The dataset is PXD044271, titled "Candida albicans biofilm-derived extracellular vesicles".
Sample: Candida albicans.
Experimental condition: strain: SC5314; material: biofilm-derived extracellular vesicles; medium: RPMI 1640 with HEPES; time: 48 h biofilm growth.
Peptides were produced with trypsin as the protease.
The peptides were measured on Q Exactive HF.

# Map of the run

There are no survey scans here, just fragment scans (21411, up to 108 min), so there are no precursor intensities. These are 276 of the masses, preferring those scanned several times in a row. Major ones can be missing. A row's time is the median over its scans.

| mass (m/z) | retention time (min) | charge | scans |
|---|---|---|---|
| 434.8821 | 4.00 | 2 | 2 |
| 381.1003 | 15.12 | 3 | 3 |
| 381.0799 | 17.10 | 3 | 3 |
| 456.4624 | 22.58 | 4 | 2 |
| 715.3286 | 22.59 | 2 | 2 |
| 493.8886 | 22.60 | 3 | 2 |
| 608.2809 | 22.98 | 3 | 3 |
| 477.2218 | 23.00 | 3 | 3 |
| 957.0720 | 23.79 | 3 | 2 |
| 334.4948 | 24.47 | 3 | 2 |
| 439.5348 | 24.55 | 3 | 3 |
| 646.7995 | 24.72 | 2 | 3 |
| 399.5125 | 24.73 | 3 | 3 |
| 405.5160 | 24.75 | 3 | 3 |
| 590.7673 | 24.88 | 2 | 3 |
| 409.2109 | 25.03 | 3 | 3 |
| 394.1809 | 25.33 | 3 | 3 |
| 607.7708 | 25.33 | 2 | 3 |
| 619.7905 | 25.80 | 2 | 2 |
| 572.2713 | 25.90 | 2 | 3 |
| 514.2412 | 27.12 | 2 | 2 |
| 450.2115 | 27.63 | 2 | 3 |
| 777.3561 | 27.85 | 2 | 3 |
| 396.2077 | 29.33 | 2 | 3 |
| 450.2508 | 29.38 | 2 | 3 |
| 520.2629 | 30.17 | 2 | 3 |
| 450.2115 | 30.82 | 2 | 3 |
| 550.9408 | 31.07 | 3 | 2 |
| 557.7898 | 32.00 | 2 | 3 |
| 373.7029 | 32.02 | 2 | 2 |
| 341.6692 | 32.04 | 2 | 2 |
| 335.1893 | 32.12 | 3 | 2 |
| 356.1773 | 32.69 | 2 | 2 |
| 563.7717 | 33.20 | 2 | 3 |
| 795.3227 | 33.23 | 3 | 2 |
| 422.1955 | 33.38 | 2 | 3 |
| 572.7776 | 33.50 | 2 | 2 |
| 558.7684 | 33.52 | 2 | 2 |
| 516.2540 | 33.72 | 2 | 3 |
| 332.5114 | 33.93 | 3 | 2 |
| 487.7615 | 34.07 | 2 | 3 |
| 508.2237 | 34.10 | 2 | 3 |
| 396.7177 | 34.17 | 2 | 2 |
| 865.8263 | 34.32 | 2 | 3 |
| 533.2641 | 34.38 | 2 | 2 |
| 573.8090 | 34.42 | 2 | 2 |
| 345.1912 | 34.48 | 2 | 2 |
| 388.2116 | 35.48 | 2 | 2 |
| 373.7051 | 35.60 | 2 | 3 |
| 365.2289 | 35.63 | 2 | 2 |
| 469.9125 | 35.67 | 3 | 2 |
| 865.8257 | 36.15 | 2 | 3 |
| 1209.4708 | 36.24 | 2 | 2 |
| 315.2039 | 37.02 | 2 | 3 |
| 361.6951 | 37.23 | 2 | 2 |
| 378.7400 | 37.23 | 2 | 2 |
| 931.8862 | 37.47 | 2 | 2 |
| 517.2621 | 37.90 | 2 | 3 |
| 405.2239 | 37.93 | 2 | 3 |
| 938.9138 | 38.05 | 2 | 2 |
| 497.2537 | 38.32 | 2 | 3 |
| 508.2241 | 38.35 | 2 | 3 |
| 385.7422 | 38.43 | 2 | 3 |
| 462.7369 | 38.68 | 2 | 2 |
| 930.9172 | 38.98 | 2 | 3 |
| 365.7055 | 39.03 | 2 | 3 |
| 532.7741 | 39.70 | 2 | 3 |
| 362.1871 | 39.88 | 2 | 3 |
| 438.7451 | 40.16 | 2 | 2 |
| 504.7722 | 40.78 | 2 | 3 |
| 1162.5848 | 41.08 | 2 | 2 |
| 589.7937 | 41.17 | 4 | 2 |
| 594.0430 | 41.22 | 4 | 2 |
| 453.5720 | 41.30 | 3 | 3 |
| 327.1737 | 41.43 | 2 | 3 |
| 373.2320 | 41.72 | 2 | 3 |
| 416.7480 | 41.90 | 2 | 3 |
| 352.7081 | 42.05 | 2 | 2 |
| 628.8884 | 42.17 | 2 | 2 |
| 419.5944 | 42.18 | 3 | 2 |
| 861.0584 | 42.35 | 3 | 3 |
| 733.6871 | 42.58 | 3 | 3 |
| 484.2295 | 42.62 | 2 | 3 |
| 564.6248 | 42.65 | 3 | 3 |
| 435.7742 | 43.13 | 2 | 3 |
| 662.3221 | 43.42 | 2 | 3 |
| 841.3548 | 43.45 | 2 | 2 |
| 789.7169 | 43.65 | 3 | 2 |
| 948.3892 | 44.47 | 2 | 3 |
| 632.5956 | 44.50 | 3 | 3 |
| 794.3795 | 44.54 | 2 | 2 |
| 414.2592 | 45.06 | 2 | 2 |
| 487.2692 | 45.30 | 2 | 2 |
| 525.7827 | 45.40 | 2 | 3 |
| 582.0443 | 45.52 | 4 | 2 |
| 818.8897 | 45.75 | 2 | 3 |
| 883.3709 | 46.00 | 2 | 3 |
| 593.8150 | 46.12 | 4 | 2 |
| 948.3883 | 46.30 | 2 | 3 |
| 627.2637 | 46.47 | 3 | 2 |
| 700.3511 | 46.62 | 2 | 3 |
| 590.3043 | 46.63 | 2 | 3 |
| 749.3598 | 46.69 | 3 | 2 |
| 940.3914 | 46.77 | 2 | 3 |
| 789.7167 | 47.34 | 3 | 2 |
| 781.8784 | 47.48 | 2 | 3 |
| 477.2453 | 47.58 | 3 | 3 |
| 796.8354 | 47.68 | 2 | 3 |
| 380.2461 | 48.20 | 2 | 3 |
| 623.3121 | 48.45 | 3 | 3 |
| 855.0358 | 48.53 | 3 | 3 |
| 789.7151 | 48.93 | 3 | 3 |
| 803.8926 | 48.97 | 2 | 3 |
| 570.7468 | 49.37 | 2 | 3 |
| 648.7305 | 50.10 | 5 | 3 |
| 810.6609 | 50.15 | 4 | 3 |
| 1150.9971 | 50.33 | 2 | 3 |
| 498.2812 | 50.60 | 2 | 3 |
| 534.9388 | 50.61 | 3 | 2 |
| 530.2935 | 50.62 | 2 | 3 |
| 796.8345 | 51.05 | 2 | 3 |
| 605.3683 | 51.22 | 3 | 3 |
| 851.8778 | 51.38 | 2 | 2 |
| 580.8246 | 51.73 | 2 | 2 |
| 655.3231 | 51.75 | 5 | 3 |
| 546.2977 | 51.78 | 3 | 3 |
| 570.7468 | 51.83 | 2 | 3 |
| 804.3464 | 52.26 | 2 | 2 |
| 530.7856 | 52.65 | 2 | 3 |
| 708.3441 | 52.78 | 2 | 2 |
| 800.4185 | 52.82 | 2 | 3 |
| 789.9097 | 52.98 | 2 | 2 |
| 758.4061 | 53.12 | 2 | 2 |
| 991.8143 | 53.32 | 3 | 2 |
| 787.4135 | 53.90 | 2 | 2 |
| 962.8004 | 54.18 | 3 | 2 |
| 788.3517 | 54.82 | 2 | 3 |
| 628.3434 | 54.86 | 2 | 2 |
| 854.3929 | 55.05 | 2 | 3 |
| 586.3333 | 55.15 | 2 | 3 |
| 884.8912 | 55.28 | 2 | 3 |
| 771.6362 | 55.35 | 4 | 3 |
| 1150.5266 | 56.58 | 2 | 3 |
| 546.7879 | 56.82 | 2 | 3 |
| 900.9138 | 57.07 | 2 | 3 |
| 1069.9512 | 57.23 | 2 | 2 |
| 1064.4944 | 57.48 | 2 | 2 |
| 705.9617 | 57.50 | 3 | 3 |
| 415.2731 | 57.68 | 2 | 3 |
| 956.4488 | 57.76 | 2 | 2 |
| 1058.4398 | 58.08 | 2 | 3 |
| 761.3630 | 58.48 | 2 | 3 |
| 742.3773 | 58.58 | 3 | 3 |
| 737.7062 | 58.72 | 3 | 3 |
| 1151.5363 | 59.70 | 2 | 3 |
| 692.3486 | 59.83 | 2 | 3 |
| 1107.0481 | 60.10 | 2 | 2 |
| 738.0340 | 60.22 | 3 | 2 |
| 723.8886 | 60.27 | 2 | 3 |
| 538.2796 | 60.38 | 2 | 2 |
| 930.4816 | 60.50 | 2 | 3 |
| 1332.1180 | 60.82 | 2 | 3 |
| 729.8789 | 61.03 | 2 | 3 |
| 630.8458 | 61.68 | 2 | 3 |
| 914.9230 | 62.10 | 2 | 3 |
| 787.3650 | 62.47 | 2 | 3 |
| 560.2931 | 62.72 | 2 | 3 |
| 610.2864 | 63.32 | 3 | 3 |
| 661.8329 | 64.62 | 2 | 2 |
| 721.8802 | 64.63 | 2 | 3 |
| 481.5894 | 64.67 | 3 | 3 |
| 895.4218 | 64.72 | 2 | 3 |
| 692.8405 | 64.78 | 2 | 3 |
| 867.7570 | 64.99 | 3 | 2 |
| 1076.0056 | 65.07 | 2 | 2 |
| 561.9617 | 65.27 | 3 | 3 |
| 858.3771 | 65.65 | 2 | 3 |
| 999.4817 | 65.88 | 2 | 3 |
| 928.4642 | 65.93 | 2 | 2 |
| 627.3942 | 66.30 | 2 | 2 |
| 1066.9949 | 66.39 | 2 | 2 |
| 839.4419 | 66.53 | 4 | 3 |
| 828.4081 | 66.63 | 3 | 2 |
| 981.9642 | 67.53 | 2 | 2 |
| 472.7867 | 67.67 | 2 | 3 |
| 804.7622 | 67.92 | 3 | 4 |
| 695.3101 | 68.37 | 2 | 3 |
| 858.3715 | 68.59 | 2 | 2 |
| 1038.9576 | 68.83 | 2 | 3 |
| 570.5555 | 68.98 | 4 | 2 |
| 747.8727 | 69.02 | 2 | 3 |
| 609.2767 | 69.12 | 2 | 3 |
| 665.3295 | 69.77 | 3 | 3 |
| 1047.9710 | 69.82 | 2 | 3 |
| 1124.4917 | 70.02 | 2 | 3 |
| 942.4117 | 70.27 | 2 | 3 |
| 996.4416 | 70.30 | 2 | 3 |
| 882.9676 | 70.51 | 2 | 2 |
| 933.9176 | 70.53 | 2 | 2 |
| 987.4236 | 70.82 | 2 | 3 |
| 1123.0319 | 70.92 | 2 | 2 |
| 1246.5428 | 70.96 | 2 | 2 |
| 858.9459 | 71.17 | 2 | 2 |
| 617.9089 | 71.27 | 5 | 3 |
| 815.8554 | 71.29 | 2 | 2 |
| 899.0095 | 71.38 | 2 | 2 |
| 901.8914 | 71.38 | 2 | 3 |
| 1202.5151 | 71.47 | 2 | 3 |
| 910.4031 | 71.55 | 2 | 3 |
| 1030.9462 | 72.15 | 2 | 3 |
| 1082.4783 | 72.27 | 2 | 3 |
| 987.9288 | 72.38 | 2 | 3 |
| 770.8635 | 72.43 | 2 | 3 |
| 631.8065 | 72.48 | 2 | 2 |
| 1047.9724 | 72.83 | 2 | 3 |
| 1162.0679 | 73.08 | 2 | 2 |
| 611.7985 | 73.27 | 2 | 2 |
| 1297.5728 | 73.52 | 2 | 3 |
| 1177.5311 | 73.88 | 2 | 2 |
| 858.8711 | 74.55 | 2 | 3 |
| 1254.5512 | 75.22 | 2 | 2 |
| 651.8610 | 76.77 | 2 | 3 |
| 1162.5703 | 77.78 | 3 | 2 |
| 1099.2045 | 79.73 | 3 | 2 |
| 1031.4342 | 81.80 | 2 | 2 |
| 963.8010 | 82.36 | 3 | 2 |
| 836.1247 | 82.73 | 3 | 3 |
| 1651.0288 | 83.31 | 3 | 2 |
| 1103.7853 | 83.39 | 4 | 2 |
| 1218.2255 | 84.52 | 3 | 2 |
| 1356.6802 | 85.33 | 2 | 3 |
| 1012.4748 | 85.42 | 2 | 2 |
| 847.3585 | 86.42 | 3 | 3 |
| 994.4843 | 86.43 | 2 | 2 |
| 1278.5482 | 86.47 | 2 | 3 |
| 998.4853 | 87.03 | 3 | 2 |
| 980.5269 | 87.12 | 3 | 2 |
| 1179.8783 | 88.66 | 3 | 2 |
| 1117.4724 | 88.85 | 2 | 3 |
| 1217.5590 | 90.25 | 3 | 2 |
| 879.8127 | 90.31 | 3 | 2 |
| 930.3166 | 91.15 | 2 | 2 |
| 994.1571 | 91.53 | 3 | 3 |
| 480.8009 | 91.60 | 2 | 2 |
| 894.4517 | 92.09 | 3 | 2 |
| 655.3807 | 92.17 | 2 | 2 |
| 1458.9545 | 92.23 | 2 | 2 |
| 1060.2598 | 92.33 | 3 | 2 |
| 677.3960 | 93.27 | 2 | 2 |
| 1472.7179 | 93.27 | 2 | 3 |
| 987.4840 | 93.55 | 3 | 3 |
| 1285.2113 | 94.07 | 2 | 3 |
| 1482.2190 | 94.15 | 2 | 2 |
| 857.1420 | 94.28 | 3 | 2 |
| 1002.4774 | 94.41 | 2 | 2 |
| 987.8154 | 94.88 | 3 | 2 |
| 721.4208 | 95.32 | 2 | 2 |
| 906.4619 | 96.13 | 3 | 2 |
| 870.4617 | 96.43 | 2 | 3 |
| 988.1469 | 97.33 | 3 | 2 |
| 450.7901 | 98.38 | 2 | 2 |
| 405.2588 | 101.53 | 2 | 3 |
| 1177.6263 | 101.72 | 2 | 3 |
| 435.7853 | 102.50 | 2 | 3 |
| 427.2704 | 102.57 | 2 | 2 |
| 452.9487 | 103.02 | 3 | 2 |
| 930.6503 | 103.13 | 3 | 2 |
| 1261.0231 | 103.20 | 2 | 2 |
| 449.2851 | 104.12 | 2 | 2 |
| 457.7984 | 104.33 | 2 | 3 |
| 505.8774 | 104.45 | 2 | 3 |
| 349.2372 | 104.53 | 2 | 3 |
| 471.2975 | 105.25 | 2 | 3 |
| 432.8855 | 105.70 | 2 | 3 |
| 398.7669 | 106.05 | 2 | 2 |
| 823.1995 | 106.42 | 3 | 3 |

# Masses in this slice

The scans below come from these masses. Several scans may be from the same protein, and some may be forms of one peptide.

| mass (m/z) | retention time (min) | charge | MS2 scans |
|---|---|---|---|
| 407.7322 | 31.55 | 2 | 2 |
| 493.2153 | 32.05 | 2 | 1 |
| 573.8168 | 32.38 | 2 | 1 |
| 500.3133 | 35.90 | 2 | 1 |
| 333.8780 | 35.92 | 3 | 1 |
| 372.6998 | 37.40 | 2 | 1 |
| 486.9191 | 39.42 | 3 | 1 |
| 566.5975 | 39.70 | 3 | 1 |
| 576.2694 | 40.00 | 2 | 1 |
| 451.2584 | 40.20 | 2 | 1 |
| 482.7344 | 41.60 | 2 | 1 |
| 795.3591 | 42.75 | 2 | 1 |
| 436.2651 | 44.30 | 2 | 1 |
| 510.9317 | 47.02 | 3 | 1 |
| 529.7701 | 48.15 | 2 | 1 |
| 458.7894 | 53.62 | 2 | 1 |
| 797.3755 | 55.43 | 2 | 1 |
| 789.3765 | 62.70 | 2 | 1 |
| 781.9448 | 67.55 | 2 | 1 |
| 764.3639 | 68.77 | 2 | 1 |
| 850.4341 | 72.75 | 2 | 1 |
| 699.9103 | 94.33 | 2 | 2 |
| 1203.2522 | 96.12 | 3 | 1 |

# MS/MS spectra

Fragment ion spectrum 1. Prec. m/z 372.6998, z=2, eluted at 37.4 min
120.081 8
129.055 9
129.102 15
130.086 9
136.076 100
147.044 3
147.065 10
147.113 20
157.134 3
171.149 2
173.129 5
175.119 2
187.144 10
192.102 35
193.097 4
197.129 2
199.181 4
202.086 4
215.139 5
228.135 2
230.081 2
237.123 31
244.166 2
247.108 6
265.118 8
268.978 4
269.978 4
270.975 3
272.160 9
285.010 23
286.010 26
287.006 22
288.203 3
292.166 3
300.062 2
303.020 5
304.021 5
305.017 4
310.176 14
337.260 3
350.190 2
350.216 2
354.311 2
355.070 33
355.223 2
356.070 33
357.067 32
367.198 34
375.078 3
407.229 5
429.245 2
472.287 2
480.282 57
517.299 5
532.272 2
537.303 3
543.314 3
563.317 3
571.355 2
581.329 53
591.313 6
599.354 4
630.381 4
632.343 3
Candidate: no peptide assigned

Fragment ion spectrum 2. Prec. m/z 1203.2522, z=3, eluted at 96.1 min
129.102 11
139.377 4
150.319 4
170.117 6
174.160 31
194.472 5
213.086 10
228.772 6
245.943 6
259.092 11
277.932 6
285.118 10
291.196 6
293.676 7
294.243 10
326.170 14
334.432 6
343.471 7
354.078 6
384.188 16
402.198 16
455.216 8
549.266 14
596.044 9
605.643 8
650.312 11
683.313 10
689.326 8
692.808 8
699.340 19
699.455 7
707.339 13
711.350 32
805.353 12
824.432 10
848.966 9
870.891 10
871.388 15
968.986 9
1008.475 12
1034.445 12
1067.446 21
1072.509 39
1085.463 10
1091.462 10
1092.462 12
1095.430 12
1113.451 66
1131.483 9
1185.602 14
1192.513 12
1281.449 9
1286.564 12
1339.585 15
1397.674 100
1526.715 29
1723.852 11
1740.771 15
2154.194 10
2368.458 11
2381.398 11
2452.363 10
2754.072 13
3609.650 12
Candidate: SNTVFTGPGFYDPVEELLIEPDLPGIC[+57.0215]YSFTK at M+2 (good, 90%)
Protein: Protein ROT1 (ROT1, Q5ABP8)
Identified fragments: y12 1397.674, y9 1072.509, y13 1526.715, y12 2+ 699.340, b4-H2O 384.188, b4 402.198, b16 1740.771, PVE internal 326.170, y10 1185.602, b5 549.266, b7 707.339, y6 805.353, b10 1008.475, b12 1286.564, y1-H2O 129.102, b6 650.312, b3-H2O 285.118, b7-H2O 689.326, PVEE internal 455.216

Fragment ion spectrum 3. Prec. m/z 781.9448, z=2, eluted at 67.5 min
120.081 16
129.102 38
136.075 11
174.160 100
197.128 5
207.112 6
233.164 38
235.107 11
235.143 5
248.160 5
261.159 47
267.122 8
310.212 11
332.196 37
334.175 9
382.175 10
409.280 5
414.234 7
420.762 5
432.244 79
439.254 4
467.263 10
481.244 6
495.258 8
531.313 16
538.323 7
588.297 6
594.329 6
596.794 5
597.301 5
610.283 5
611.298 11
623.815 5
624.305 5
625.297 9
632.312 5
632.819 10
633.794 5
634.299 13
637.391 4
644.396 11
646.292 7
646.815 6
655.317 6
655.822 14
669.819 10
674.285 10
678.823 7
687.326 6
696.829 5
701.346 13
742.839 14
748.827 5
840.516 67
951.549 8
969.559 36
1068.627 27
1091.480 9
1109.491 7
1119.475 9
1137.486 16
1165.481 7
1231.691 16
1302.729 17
Candidate: LFAYVEPVIVPSTK (firm, 99%)
Protein: Large ribosomal subunit protein eL31 (RPL31B, A0A1D8PHF5)
Identified fragments: y4 432.244, y8 840.516, b2 261.159, y1-H2O 129.102, a2 233.164, b3 332.196, y9 969.559, y10 1068.627, y12 1302.729, Imm-F 120.081, y11 1231.691, y5 531.313, Imm-Y 136.075, AY internal 235.107, PVI internal 310.212, y6 644.396, FAY internal 382.175, a4 467.263, AYV internal 334.175, y9-H2O 951.549, b4 495.258, y4-H2O 414.234, AY-CO internal 207.112, FAYV internal 481.244, b5 594.329, y8 2+ 420.762, PVIV internal 409.280, PV internal 197.128, y2 248.160, EPVI internal 439.254

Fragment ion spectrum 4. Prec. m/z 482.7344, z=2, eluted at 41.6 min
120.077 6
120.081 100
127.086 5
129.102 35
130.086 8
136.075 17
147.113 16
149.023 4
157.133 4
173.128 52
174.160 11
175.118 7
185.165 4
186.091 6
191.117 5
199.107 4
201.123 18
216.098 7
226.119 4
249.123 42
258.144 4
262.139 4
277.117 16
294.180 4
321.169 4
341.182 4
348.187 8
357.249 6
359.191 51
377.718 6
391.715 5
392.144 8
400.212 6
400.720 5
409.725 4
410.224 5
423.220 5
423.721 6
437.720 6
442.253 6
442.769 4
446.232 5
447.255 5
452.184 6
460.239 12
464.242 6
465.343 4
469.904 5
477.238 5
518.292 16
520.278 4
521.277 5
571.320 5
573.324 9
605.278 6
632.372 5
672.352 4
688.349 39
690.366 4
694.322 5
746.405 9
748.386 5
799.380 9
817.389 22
Candidate: FEDLTPDK (firm, 99%)
Protein: T-complex protein 1 subunit epsilon (CCT5, Q59Z12)
Identified fragments: Imm-F 120.081, y3 359.191, a2 249.123, y6 688.349, y1-H2O 129.102, y7 817.389, b2 277.117, y1 147.113, y4 460.239, y7-H2O 799.380, y5 573.324, y1-NH3 130.086, b3 392.144, y2 262.139, TP internal 199.107, y3-H2O 341.182

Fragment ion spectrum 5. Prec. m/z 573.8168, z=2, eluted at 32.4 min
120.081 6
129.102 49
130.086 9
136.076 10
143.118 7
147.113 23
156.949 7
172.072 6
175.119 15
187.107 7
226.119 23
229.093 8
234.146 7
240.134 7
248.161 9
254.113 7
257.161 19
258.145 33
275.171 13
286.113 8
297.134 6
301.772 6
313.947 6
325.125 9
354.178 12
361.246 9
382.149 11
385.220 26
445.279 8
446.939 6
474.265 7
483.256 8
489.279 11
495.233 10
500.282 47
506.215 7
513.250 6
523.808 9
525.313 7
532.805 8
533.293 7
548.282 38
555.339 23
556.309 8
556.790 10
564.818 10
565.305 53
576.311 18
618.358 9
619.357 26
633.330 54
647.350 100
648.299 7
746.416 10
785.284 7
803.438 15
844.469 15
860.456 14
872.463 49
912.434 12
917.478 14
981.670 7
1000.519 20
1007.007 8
Candidate: RIDYVPQQK (firm, 98%)
Protein: Sphingolipid C9-methyltransferase (MTS1, Q5APD4)
Identified fragments: b5 647.350, parent-NH3 2+ 565.305, b7 872.463, y1-H2O 129.102, y4 500.282, b4 548.282, y2-NH3 258.145, b3 385.220, a5 619.357, y1 147.113, PQ internal 226.119, b8 1000.519, y2-H2O 257.161, a7 844.469, y2 275.171, PQQ internal 354.178, Imm-Y 136.076, y1-NH3 130.086, y4-NH3 483.256

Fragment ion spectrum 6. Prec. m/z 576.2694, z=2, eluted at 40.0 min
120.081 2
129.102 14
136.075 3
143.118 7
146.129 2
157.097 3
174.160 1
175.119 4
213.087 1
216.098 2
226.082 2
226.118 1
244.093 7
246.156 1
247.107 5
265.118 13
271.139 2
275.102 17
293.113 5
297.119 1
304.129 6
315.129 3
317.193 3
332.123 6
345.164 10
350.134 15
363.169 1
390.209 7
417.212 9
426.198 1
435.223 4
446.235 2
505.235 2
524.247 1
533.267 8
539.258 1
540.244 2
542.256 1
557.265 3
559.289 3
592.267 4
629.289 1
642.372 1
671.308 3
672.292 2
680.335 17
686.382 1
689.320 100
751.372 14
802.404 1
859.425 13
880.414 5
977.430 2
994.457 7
Candidate: EYGIPSDQSR (firm, 99%)
Protein: Sphingolipid C9-methyltransferase (MTS1, Q5APD4)
Identified fragments: y6 689.320, b2-H2O 275.102, b3 350.134, a2 265.118, y8 859.425, y6 2+ 345.164, y3 390.209, DQ internal 244.093, b3-H2O 332.123, b2 293.113, y1 175.119, y5 592.267, Imm-Y 136.075, y6-H2O 671.308, y6-NH3 672.292, QS internal 216.098, y4 505.235, y7 802.404, b5-H2O 542.256, b6-H2O 629.289

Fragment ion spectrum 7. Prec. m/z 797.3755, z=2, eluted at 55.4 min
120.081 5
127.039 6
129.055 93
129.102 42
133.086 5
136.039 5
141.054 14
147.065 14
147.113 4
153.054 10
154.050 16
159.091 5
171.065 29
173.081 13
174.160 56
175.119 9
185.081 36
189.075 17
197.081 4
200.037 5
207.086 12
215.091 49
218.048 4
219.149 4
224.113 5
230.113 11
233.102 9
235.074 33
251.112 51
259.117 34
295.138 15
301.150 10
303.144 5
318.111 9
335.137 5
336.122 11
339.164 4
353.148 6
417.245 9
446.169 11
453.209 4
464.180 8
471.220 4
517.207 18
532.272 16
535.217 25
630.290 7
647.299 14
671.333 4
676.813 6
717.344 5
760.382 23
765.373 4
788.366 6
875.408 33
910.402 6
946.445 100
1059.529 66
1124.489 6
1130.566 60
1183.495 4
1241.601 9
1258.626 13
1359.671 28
Candidate: SM[+15.9949]TQAIADIDDLER (firm, 99%)
Protein: Septicolysin (CAALFM_CR06510WA, A0A1D8PT83)
Identified fragments: y8 946.445, y9 1059.529, y10 1130.566, b2 235.074, y7 875.408, y12 1359.671, b5 535.217, y6 760.382, b5-H2O 517.207, y4 532.272, y5 647.299, y11 1258.626, TQ internal 230.113, b4-H2O 446.169, b3 336.122, TQA internal 301.150, y11-NH3 1241.601, y1 175.119, y3 417.245, b3-H2O 318.111, b4 464.180, b6-H2O 630.290, parent-H2O 2+ 788.366, parent-CH4SO 2+ 765.373, b5-CH4SO 471.220, y12-H2O 2+ 671.333

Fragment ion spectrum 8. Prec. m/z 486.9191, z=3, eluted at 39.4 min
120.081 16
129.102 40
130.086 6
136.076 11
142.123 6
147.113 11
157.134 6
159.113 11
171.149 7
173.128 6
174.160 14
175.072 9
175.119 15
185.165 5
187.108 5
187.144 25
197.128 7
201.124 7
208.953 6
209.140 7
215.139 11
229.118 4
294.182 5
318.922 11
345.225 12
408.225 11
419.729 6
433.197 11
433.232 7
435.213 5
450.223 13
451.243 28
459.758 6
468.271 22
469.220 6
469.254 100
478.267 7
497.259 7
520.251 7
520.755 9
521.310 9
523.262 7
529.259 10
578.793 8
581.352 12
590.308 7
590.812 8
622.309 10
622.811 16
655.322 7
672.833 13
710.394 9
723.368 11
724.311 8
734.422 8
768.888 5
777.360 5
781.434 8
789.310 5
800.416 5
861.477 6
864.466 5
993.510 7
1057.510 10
Candidate: ITSVEM[+15.9949]AEHVGIR at M+1 (firm, 99%)
Protein: Sphingolipid C9-methyltransferase (MTS1, Q5APD4)
Identified fragments: a2 187.144, y11 2+ iso1 622.811, y1 175.119, y12 2+ 672.833, y3 345.225, y5 581.352, b2 215.139, y9 1057.510, y9 2+ 529.259, y11 2+ 622.309, y6 710.394, y9-H2O 2+ iso1 520.755, y11-CH4SO 2+ iso1 590.812, y10 2+ 578.793, y7 781.434, y9-H2O 2+ 520.251, b2-H2O 197.128, y9-CH4SO 2+ 497.259, y9-CH4SO 993.510, y11-CH4SO 2+ 590.308, y8-CH4SO 864.466

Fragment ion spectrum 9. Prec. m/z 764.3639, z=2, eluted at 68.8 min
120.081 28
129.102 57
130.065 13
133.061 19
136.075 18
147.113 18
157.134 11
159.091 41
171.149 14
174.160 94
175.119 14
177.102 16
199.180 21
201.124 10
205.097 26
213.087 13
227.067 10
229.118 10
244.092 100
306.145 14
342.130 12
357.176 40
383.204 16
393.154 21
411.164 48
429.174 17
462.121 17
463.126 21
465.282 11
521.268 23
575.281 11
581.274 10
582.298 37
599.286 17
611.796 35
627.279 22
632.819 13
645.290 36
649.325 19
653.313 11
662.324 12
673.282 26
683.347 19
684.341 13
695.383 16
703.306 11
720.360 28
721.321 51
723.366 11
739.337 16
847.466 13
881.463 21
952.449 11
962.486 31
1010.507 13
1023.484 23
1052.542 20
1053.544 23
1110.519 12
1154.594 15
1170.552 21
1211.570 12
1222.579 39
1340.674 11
Candidate: GFTPDEWIAQGGHL (good, 95%)
Protein: BolA-like protein (CAALFM_CR00430CA, A0A1D8PRQ4)
Identified fragments: Imm-W 159.091, y11 1222.579, y6 582.298, y11 2+ 611.796, Imm-F 120.081, b2 205.097, y8 881.463, y4 383.204, y7 695.383, a2 177.102, b3 306.145, y9 1010.507, PDE internal 342.130, y12 2+ 662.324, y12-H2O 2+ 653.313

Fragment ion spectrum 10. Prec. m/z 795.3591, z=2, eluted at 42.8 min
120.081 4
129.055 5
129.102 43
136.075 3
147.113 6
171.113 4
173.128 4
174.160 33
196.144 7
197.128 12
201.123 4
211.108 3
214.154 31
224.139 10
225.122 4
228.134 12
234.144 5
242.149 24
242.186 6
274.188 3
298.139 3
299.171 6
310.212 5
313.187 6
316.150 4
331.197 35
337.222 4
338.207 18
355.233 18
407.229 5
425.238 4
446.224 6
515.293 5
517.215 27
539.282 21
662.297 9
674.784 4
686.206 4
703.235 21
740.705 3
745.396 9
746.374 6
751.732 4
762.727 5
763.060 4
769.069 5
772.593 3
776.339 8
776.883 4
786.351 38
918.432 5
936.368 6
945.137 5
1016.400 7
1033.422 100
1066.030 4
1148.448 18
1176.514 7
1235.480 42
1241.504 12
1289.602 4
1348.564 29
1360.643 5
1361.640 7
Candidate: QLLSDPC[+57.0215]NSEDPSK (firm, 99%)
Protein: Protein ROT1 (ROT1, Q5ABP8)
Identified fragments: y9 1033.422, y1-H2O 129.102, y11 1235.480, parent-H2O 2+ 786.351, y3 331.197, a2 214.154, y12 1348.564, y9 2+ 517.215, b2 242.149, PC[+57.0215]NSED internal 703.235, b5-H2O 539.282, b3 355.233, b3-NH3 338.207, y10 1148.448, b11-H2O 1241.504, b2-H2O 224.139, y6 662.297, y7 776.339, y9-NH3 1016.400, y4 446.224, y1 147.113, y8 936.368, y3-H2O 313.187, y2 234.144, y12 2+ 674.784, LS internal 201.123, b3-H2O 337.222, LSD internal 316.150, b4-NH3 425.238, b2-NH3 225.122, LS-CO internal 173.128, LSD-H2O internal 298.139

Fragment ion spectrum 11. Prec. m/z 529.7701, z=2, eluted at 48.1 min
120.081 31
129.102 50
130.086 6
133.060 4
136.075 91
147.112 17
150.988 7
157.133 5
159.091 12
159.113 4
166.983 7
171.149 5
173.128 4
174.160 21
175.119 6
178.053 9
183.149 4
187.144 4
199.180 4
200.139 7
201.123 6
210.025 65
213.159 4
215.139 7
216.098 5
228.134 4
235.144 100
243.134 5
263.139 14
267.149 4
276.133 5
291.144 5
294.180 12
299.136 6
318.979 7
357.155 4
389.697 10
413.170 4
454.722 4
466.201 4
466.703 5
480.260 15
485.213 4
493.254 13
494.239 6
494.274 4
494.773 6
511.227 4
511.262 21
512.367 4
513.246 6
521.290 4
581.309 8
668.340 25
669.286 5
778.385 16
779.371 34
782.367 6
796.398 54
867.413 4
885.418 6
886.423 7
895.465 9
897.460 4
Candidate: YVQSTWFK (firm, 99%)
Protein: Protein ROT1 (ROT1, Q5ABP8)
Identified fragments: a2 235.144, Imm-Y 136.075, y6 796.398, y1-H2O 129.102, y6-NH3 779.371, Imm-F 120.081, y5 668.340, y1 147.112, y6-H2O 778.385, y3 480.260, b2 263.139, y2 294.180, Imm-W 159.091, y6-H2O 2+ 389.697, y7 895.465, y4 581.309, VQ-CO internal 200.139, y1-NH3 130.086, QS internal 216.098, VQ internal 228.134

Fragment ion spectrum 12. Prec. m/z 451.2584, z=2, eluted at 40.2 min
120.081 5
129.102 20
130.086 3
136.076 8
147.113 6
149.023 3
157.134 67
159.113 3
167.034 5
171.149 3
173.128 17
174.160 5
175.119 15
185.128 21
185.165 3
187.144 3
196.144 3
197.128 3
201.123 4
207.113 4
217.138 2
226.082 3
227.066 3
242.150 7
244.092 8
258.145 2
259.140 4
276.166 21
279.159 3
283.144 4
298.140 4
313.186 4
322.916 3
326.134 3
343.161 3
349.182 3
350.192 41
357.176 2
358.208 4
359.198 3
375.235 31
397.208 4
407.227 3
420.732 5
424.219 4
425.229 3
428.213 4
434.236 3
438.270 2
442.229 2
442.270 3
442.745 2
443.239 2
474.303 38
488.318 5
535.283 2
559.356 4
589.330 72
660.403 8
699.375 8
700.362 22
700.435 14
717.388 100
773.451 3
Candidate: ALQDVVTR (firm, 99%)
Protein: Large ribosomal subunit protein eL31 (RPL31B, A0A1D8PHF5)
Identified fragments: y6 717.388, y5 589.330, a2 157.134, y6-H2O 2+ 350.192, y4 474.303, y3 375.235, y6-NH3 700.362, y2 276.166, b2 185.128, VT-CO internal 173.128, y1 175.119, y6-H2O 699.375, QD internal 244.092, LQ internal 242.150, VT internal 201.123, y3-NH3 358.208, y2-NH3 259.140, b3 313.186, b4 428.213, y7-NH3 2+ 407.227, QDV internal 343.161, y6 2+ 359.198, QDVV internal 442.229, parent-NH3 2+ 442.745, LQD internal 357.176

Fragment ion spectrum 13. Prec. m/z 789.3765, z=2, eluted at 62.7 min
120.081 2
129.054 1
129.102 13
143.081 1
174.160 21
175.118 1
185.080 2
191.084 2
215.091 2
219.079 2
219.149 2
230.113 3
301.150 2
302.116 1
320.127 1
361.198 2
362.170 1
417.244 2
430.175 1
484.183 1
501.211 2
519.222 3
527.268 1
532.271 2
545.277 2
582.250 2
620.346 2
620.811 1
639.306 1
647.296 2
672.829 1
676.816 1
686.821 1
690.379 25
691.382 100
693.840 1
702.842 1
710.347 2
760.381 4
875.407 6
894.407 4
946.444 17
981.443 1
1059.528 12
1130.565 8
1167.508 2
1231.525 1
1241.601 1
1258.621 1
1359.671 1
Relative to scan 7, the neutral mass is about 16.00 Da lighter. Shared peaks include that scan's y5, y6, y7, y8, y9, y10, y11 and y12. Shifted by that mass: scan 7's b2 to 219.079, b3 to 320.127, b5 to 519.222.
Candidate: SMTQAIADIDDLER (firm, 99%)
Protein: Septicolysin (CAALFM_CR06510WA, A0A1D8PT83)
Identified fragments: y8 946.444, y9 1059.528, y10 1130.565, y7 875.407, y6 760.381, b5 519.222, b5-H2O 501.211, a2 191.084, TQA internal 301.150, b2 219.079, y5 647.296, y4 532.271, y3 417.244, y11 1258.621, y12 1359.671, y1 175.118, b3-H2O 302.116, b3 320.127, y11-H2O 2+ 620.811, b4-H2O 430.175, y11-NH3 1241.601

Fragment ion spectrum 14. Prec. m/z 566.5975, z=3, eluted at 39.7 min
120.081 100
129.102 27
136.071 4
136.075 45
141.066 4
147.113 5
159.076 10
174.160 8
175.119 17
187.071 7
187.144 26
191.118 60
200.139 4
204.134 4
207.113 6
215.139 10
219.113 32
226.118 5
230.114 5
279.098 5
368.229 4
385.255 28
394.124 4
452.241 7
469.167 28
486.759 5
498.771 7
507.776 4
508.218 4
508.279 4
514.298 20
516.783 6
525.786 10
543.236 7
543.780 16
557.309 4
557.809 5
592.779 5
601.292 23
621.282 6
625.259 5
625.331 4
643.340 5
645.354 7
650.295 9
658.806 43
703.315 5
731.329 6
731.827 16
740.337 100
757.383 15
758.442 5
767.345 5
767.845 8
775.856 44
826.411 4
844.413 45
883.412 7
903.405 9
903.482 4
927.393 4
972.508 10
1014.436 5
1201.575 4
Candidate: FAYDDNKSNEEPLR (firm, 99%)
Protein: Septicolysin (CAALFM_CR06510WA, A0A1D8PT83)
Identified fragments: y12 2+ 740.337, Imm-F 120.081, a2 191.118, Imm-Y 136.075, y7 844.413, y13 2+ 775.856, y11 2+ 658.806, b2 219.113, y3 385.255, y10 2+ 601.292, y4 514.298, y1 175.119, y9 2+ 543.780, y12-NH3 2+ 731.827, y6 757.383, y8 972.508, y11-NH3 2+ 650.295, y13-NH3 2+ iso1 767.845, y12-H2O 2+ 731.329, y8 2+ 486.759, y10-NH3 2+ 592.779, y5 643.340, y13-NH3 2+ 767.345, YD internal 279.098, YDD internal 394.124, y3-NH3 368.229, y10 1201.575, y7-H2O 826.411, y5-H2O 625.331

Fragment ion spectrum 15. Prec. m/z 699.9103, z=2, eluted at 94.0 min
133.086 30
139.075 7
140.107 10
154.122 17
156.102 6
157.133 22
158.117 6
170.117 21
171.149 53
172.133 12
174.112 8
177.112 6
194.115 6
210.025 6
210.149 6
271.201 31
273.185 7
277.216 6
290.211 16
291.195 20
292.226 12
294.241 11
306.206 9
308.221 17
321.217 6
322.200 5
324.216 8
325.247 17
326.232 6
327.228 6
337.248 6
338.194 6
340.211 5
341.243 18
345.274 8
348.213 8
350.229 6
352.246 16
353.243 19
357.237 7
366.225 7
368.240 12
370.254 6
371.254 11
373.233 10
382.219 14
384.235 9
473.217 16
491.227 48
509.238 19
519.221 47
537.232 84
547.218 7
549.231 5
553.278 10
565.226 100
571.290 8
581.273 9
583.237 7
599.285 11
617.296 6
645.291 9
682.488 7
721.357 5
Candidate: none found

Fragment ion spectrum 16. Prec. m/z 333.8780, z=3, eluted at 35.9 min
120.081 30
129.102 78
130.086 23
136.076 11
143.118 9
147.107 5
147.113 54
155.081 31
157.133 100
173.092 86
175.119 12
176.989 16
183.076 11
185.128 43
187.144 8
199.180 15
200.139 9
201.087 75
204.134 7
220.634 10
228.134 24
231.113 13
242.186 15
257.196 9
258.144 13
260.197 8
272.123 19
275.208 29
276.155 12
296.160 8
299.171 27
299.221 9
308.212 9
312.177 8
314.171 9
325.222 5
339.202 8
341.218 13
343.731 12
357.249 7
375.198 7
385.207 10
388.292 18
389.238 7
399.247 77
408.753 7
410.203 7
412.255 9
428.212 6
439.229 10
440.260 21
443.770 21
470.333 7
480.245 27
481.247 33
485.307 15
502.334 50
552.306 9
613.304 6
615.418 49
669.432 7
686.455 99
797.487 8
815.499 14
Candidate: LAEALNLKK (firm, 99%)
Protein: Septicolysin (CAALFM_CR06510WA, A0A1D8PT83)
Identified fragments: a2 157.133, y6 686.455, AE-CO internal 173.092, y1-H2O 129.102, y7-H2O 2+ 399.247, AE internal 201.087, y1 147.113, y4 502.334, y5 615.418, b2 185.128, y2 275.208, ALN internal 299.171, LN internal 228.134, y1-NH3 130.086, y8 2+ 443.770, AEA internal 272.123, y3 388.292, LK internal 242.186, y4-NH3 485.307, y7 815.499, LNL internal 341.218, y6 2+ 343.731, AE-H2O internal 183.076, b4 385.207, y2-H2O 257.196, b3 314.171, LN-CO internal 200.139, y5 2+ 308.212, ALNL internal 412.255, b3-H2O 296.160, y7-H2O 797.487, y6-NH3 669.432, EALN internal 428.212

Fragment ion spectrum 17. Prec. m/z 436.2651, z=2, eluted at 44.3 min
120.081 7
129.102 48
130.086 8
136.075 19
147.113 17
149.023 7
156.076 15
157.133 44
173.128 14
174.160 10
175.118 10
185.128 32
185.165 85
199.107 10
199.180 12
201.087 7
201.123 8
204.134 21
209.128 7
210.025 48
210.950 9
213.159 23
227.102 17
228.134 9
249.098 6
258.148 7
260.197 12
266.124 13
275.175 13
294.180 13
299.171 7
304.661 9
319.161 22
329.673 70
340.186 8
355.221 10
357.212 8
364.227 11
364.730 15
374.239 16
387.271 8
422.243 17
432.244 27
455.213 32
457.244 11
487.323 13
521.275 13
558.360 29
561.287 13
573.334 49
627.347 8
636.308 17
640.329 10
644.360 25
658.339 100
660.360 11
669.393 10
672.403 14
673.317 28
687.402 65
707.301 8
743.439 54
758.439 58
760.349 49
Compared with scan 16, the neutral mass is about 128.10 Da lighter. Recurring here: that scan's b2 and y1. Shifted by that mass: that scan's y3 to 260.197 (y2 here), y4 to 374.239 (y3 here), y5 to 487.323 (y4 here), y6 to 558.360 (y5 here), y7 to 687.402 (y6 here).
Candidate: LAEALNLK (firm, 99%)
Protein: Septicolysin (CAALFM_CR06510WA, A0A1D8PT83)
Identified fragments: y6 687.402, y7 758.439, y1-H2O 129.102, a2 157.133, b2 185.128, y5 558.360, y1 147.113, y3 374.239, y4 487.323, y2 260.197, y6-H2O 669.393, y1-NH3 130.086, y3-NH3 357.212, ALN internal 299.171

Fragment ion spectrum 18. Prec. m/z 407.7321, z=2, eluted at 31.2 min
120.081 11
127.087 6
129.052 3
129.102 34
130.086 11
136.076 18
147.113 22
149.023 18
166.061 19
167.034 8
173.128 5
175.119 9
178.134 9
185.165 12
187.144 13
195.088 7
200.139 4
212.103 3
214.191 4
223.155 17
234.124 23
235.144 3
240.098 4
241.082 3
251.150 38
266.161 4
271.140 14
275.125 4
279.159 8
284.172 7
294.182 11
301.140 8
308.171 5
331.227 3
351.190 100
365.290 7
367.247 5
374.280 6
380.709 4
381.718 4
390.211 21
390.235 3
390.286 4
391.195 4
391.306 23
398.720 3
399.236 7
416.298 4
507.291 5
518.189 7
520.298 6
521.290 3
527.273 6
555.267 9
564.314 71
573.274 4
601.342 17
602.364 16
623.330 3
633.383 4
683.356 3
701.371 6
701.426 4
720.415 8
Candidate: LHGVNFK (firm, 98%)
Protein: Large ribosomal subunit protein eL31 (RPL31B, A0A1D8PHF5)
Identified fragments: y6 2+ 351.190, y5 564.314, b2 251.150, y1-H2O 129.102, y1 147.113, y3-H2O 390.211, a2 223.155, GVN internal 271.140, Imm-F 120.081, y2 294.182, y1-NH3 130.086, HG internal 195.088, y6 701.371, y4 507.291, b3 308.171, y3-NH3 391.195

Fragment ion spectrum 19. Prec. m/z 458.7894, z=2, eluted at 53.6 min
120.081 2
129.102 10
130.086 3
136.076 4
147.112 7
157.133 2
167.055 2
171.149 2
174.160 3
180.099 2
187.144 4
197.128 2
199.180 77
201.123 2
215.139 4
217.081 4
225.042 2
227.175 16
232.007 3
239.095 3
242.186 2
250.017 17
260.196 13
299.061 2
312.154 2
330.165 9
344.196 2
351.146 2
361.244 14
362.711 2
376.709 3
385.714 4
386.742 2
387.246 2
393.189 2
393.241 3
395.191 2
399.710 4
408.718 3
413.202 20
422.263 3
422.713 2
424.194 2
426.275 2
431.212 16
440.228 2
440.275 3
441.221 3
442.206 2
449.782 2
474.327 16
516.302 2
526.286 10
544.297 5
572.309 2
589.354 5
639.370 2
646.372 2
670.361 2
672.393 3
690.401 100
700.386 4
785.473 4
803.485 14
Candidate: LITDITIK (firm, 99%)
Protein: Septicolysin (CAALFM_CR06510WA, A0A1D8PT83)
Identified fragments: y6 690.401, a2 199.180, y4 474.327, b2 227.175, TDIT internal 431.212, y7 803.485, y3 361.244, y2 260.196, y1-H2O 129.102, ITD internal 330.165, y1 147.112, y5 589.354, y7-H2O 785.473, IT-CO internal 187.144, IT internal 215.139, TD internal 217.081, y6-H2O 672.393, y1-NH3 130.086, y7-H2O 2+ 393.241, y2-H2O 242.186, parent-H2O 2+ 449.782, ITD-H2O internal 312.154, IT-H2O internal 197.128, b6-H2O 639.370

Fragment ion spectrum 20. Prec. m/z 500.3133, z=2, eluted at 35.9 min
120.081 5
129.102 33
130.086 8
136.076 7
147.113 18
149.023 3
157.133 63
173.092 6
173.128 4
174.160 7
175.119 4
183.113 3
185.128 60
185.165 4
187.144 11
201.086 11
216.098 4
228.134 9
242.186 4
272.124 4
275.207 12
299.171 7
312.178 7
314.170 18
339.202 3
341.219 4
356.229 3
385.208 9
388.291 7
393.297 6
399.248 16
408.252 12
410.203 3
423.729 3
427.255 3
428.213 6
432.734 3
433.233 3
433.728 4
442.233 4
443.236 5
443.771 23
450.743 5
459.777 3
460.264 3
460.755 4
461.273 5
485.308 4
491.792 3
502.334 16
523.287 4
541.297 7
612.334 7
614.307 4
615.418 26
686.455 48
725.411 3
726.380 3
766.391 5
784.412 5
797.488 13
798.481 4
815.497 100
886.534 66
Same neutral mass as scan 16, at another charge and at about the same time. The peaks in common include that scan's y1, y2, y3, y4, y5, y6, y7 and y8 2+.
Candidate: LAEALNLKK (firm, 99%)
Protein: Septicolysin (CAALFM_CR06510WA, A0A1D8PT83)
Identified fragments: y7 815.497, y8 886.534, a2 157.133, b2 185.128, y6 686.455, y1-H2O 129.102, y5 615.418, y8 2+ 443.771, b3 314.170, y1 147.113, y4 502.334, y7-H2O 2+ 399.248, y7-H2O 797.488, y2 275.207, y7 2+ 408.252, AE internal 201.086, b4 385.208, LN internal 228.134, y1-NH3 130.086, y3 388.291, ALN internal 299.171, b6 612.334, EALN internal 428.213, AE-CO internal 173.092, LK internal 242.186, AEA internal 272.124, y4-NH3 485.308, LNL internal 341.219, b7 725.411, NLK internal 356.229

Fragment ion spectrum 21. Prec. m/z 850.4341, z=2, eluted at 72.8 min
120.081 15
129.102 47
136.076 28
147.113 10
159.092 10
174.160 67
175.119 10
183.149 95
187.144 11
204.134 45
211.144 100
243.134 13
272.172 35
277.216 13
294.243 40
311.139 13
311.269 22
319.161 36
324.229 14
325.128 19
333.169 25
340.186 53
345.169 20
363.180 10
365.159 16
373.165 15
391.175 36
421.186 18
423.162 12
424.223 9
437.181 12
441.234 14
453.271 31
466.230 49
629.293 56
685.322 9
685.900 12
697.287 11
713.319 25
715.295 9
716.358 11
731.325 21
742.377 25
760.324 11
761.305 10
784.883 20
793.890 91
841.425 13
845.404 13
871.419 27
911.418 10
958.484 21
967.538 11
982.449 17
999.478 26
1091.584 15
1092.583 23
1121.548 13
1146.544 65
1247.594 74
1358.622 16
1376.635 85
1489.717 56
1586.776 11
Candidate: IPIETFQELYFDGK (firm, 99%)
Protein: Sphingolipid C9-methyltransferase (MTS1, Q5APD4)
Identified fragments: b2 211.144, a2 183.149, y13 2+ 793.890, y11 1376.635, y10 1247.594, y9 1146.544, y5 629.293, y12 1489.717, PIE internal 340.186, y4 466.230, y1-H2O 129.102, y2 204.134, y3 319.161, b4 453.271, Imm-Y 136.076, y7 871.419, y8 999.478, y6 742.377, b8 958.484, y13-H2O 2+ 784.883, y8-NH3 982.449, y11-H2O 1358.622, Imm-F 120.081, b3 324.229, PIET internal 441.234, IE internal 243.134, parent-H2O 2+ 841.425, YF internal 311.139, PIETFQ internal 716.358, y13 1586.776, y1 147.113, LYF internal 424.223

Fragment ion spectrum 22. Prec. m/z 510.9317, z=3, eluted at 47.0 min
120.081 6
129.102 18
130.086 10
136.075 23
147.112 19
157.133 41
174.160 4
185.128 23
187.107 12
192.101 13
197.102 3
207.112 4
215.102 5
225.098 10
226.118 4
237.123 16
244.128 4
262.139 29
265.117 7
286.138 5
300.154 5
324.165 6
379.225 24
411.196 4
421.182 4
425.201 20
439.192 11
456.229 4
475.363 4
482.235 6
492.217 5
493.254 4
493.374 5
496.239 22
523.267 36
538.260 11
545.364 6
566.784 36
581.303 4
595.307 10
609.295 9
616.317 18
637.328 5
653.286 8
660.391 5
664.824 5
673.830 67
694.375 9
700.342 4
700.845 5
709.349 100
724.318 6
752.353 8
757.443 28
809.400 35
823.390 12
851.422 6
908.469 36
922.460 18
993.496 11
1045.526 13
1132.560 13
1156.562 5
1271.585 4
Candidate: IADVSHVDVVAYDK (firm, 99%)
Protein: Septicolysin (CAALFM_CR06510WA, A0A1D8PT83)
Identified fragments: y13 2+ 709.349, y12 2+ 673.830, a2 157.133, y10 2+ 566.784, y9 2+ 523.267, y8 908.469, y7 809.400, y2 262.139, b2 185.128, Imm-Y 136.075, y4 496.239, y3 425.201, y1 147.112, y11 2+ 616.317, y1-H2O 129.102, y9 1045.526, y10 1132.560, VS internal 187.107, DVSH internal 439.192, y1-NH3 130.086, SH internal 225.098, y5 595.307, y6 694.375, VSH internal 324.165, y12-H2O 2+ 664.824, b3 300.154, DV internal 215.102, ADV internal 286.138, y13-H2O 2+ iso1 700.845, y2-H2O 244.128, y13-H2O 2+ 700.342, SH-CO internal 197.102

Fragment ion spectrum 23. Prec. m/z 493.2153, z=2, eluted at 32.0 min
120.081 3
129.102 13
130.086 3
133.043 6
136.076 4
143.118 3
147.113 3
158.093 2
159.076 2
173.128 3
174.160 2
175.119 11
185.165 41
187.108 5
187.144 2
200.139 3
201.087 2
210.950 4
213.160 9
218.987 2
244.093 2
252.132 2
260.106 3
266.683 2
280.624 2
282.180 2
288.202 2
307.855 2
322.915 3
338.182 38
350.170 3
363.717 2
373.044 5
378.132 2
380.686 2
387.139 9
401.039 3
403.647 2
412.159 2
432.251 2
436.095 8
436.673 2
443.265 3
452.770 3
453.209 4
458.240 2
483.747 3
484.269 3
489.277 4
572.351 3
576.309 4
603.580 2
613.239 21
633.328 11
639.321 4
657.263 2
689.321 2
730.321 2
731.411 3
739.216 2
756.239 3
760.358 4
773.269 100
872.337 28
Candidate: IVC[+57.0215]C[+57.0215]DYR (firm, 99%)
Protein: Sphingolipid C9-methyltransferase (MTS1, Q5APD4)
Identified fragments: y5 773.269, a2 185.165, y2 338.182, y6 872.337, y4 613.239, y1 175.119, b2 213.160, y5 2+ 387.139, C[+57.0215]C[+57.0215]D internal 436.095, Imm-C(cam) 133.043, y3 453.209, Imm-Y 136.076, y5-NH3 756.239, VC[+57.0215] internal 260.106, y5-H2O 2+ 378.132, y6 2+ 436.673, y1-NH3 158.093

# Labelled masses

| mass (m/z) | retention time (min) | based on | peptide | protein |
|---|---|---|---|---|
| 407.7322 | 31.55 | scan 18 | LHGVNFK | RPL31B |
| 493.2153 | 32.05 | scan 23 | IVC[+57.0215]C[+57.0215]DYR | MTS1 |
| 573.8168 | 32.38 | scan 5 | RIDYVPQQK | MTS1 |
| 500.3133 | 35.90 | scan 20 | LAEALNLKK | Septicolysin (A0A1D8PT83) |
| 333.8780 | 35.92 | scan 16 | LAEALNLKK | Septicolysin (A0A1D8PT83) |
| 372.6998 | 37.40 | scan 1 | not assigned | - |
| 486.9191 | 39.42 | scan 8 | ITSVEM[+15.9949]AEHVGIR at M+1 | MTS1 |
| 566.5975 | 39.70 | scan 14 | FAYDDNKSNEEPLR | Septicolysin (A0A1D8PT83) |
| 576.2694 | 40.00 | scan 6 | EYGIPSDQSR | MTS1 |
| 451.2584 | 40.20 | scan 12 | ALQDVVTR | RPL31B |
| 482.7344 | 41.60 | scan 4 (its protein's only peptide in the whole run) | FEDLTPDK | CCT5 (rests on one peptide) |
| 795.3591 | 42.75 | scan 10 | QLLSDPC[+57.0215]NSEDPSK | ROT1 |
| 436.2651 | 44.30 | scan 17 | LAEALNLK | Septicolysin (A0A1D8PT83) |
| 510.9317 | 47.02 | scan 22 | IADVSHVDVVAYDK | Septicolysin (A0A1D8PT83) |
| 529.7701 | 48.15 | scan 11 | YVQSTWFK | ROT1 |
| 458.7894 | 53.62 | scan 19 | LITDITIK | Septicolysin (A0A1D8PT83) |
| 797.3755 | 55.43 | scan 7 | SM[+15.9949]TQAIADIDDLER | Septicolysin (A0A1D8PT83) |
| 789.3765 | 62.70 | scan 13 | SMTQAIADIDDLER | Septicolysin (A0A1D8PT83) |
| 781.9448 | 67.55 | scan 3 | LFAYVEPVIVPSTK | RPL31B |
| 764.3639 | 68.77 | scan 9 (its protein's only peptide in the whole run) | GFTPDEWIAQGGHL | BolA-like protein (A0A1D8PRQ4) (rests on one peptide) |
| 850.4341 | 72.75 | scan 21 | IPIETFQELYFDGK | MTS1 |
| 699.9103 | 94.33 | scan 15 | not assigned | - |
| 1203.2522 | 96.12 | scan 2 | SNTVFTGPGFYDPVEELLIEPDLPGIC[+57.0215]YSFTK at M+2 | ROT1 |

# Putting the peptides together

- Scans 2, 10 and 11: 3 peptides of Protein ROT1 (ROT1, Q5ABP8). These scans cover residues 39-70, 121-134 and 140-147 of its 260 residues.
- Scans 3, 12 and 18: 3 peptides of Large ribosomal subunit protein eL31 (RPL31B, A0A1D8PHF5). These scans cover residues 2-9, 19-25 and 88-101 of its 112 residues.
- Scans 5, 6, 8, 21 and 23: 5 peptides of Sphingolipid C9-methyltransferase (MTS1, Q5APD4). These scans cover residues 138-151, 300-316, 331-343 and 484-492 of its 513 residues.
- Scans 7, 13, 14, 16, 17, 19, 20 and 22: 6 peptides of Septicolysin (CAALFM_CR06510WA, A0A1D8PT83). These scans cover residues 3-11, 53-60, 70-97 and 120-133 of its 160 residues.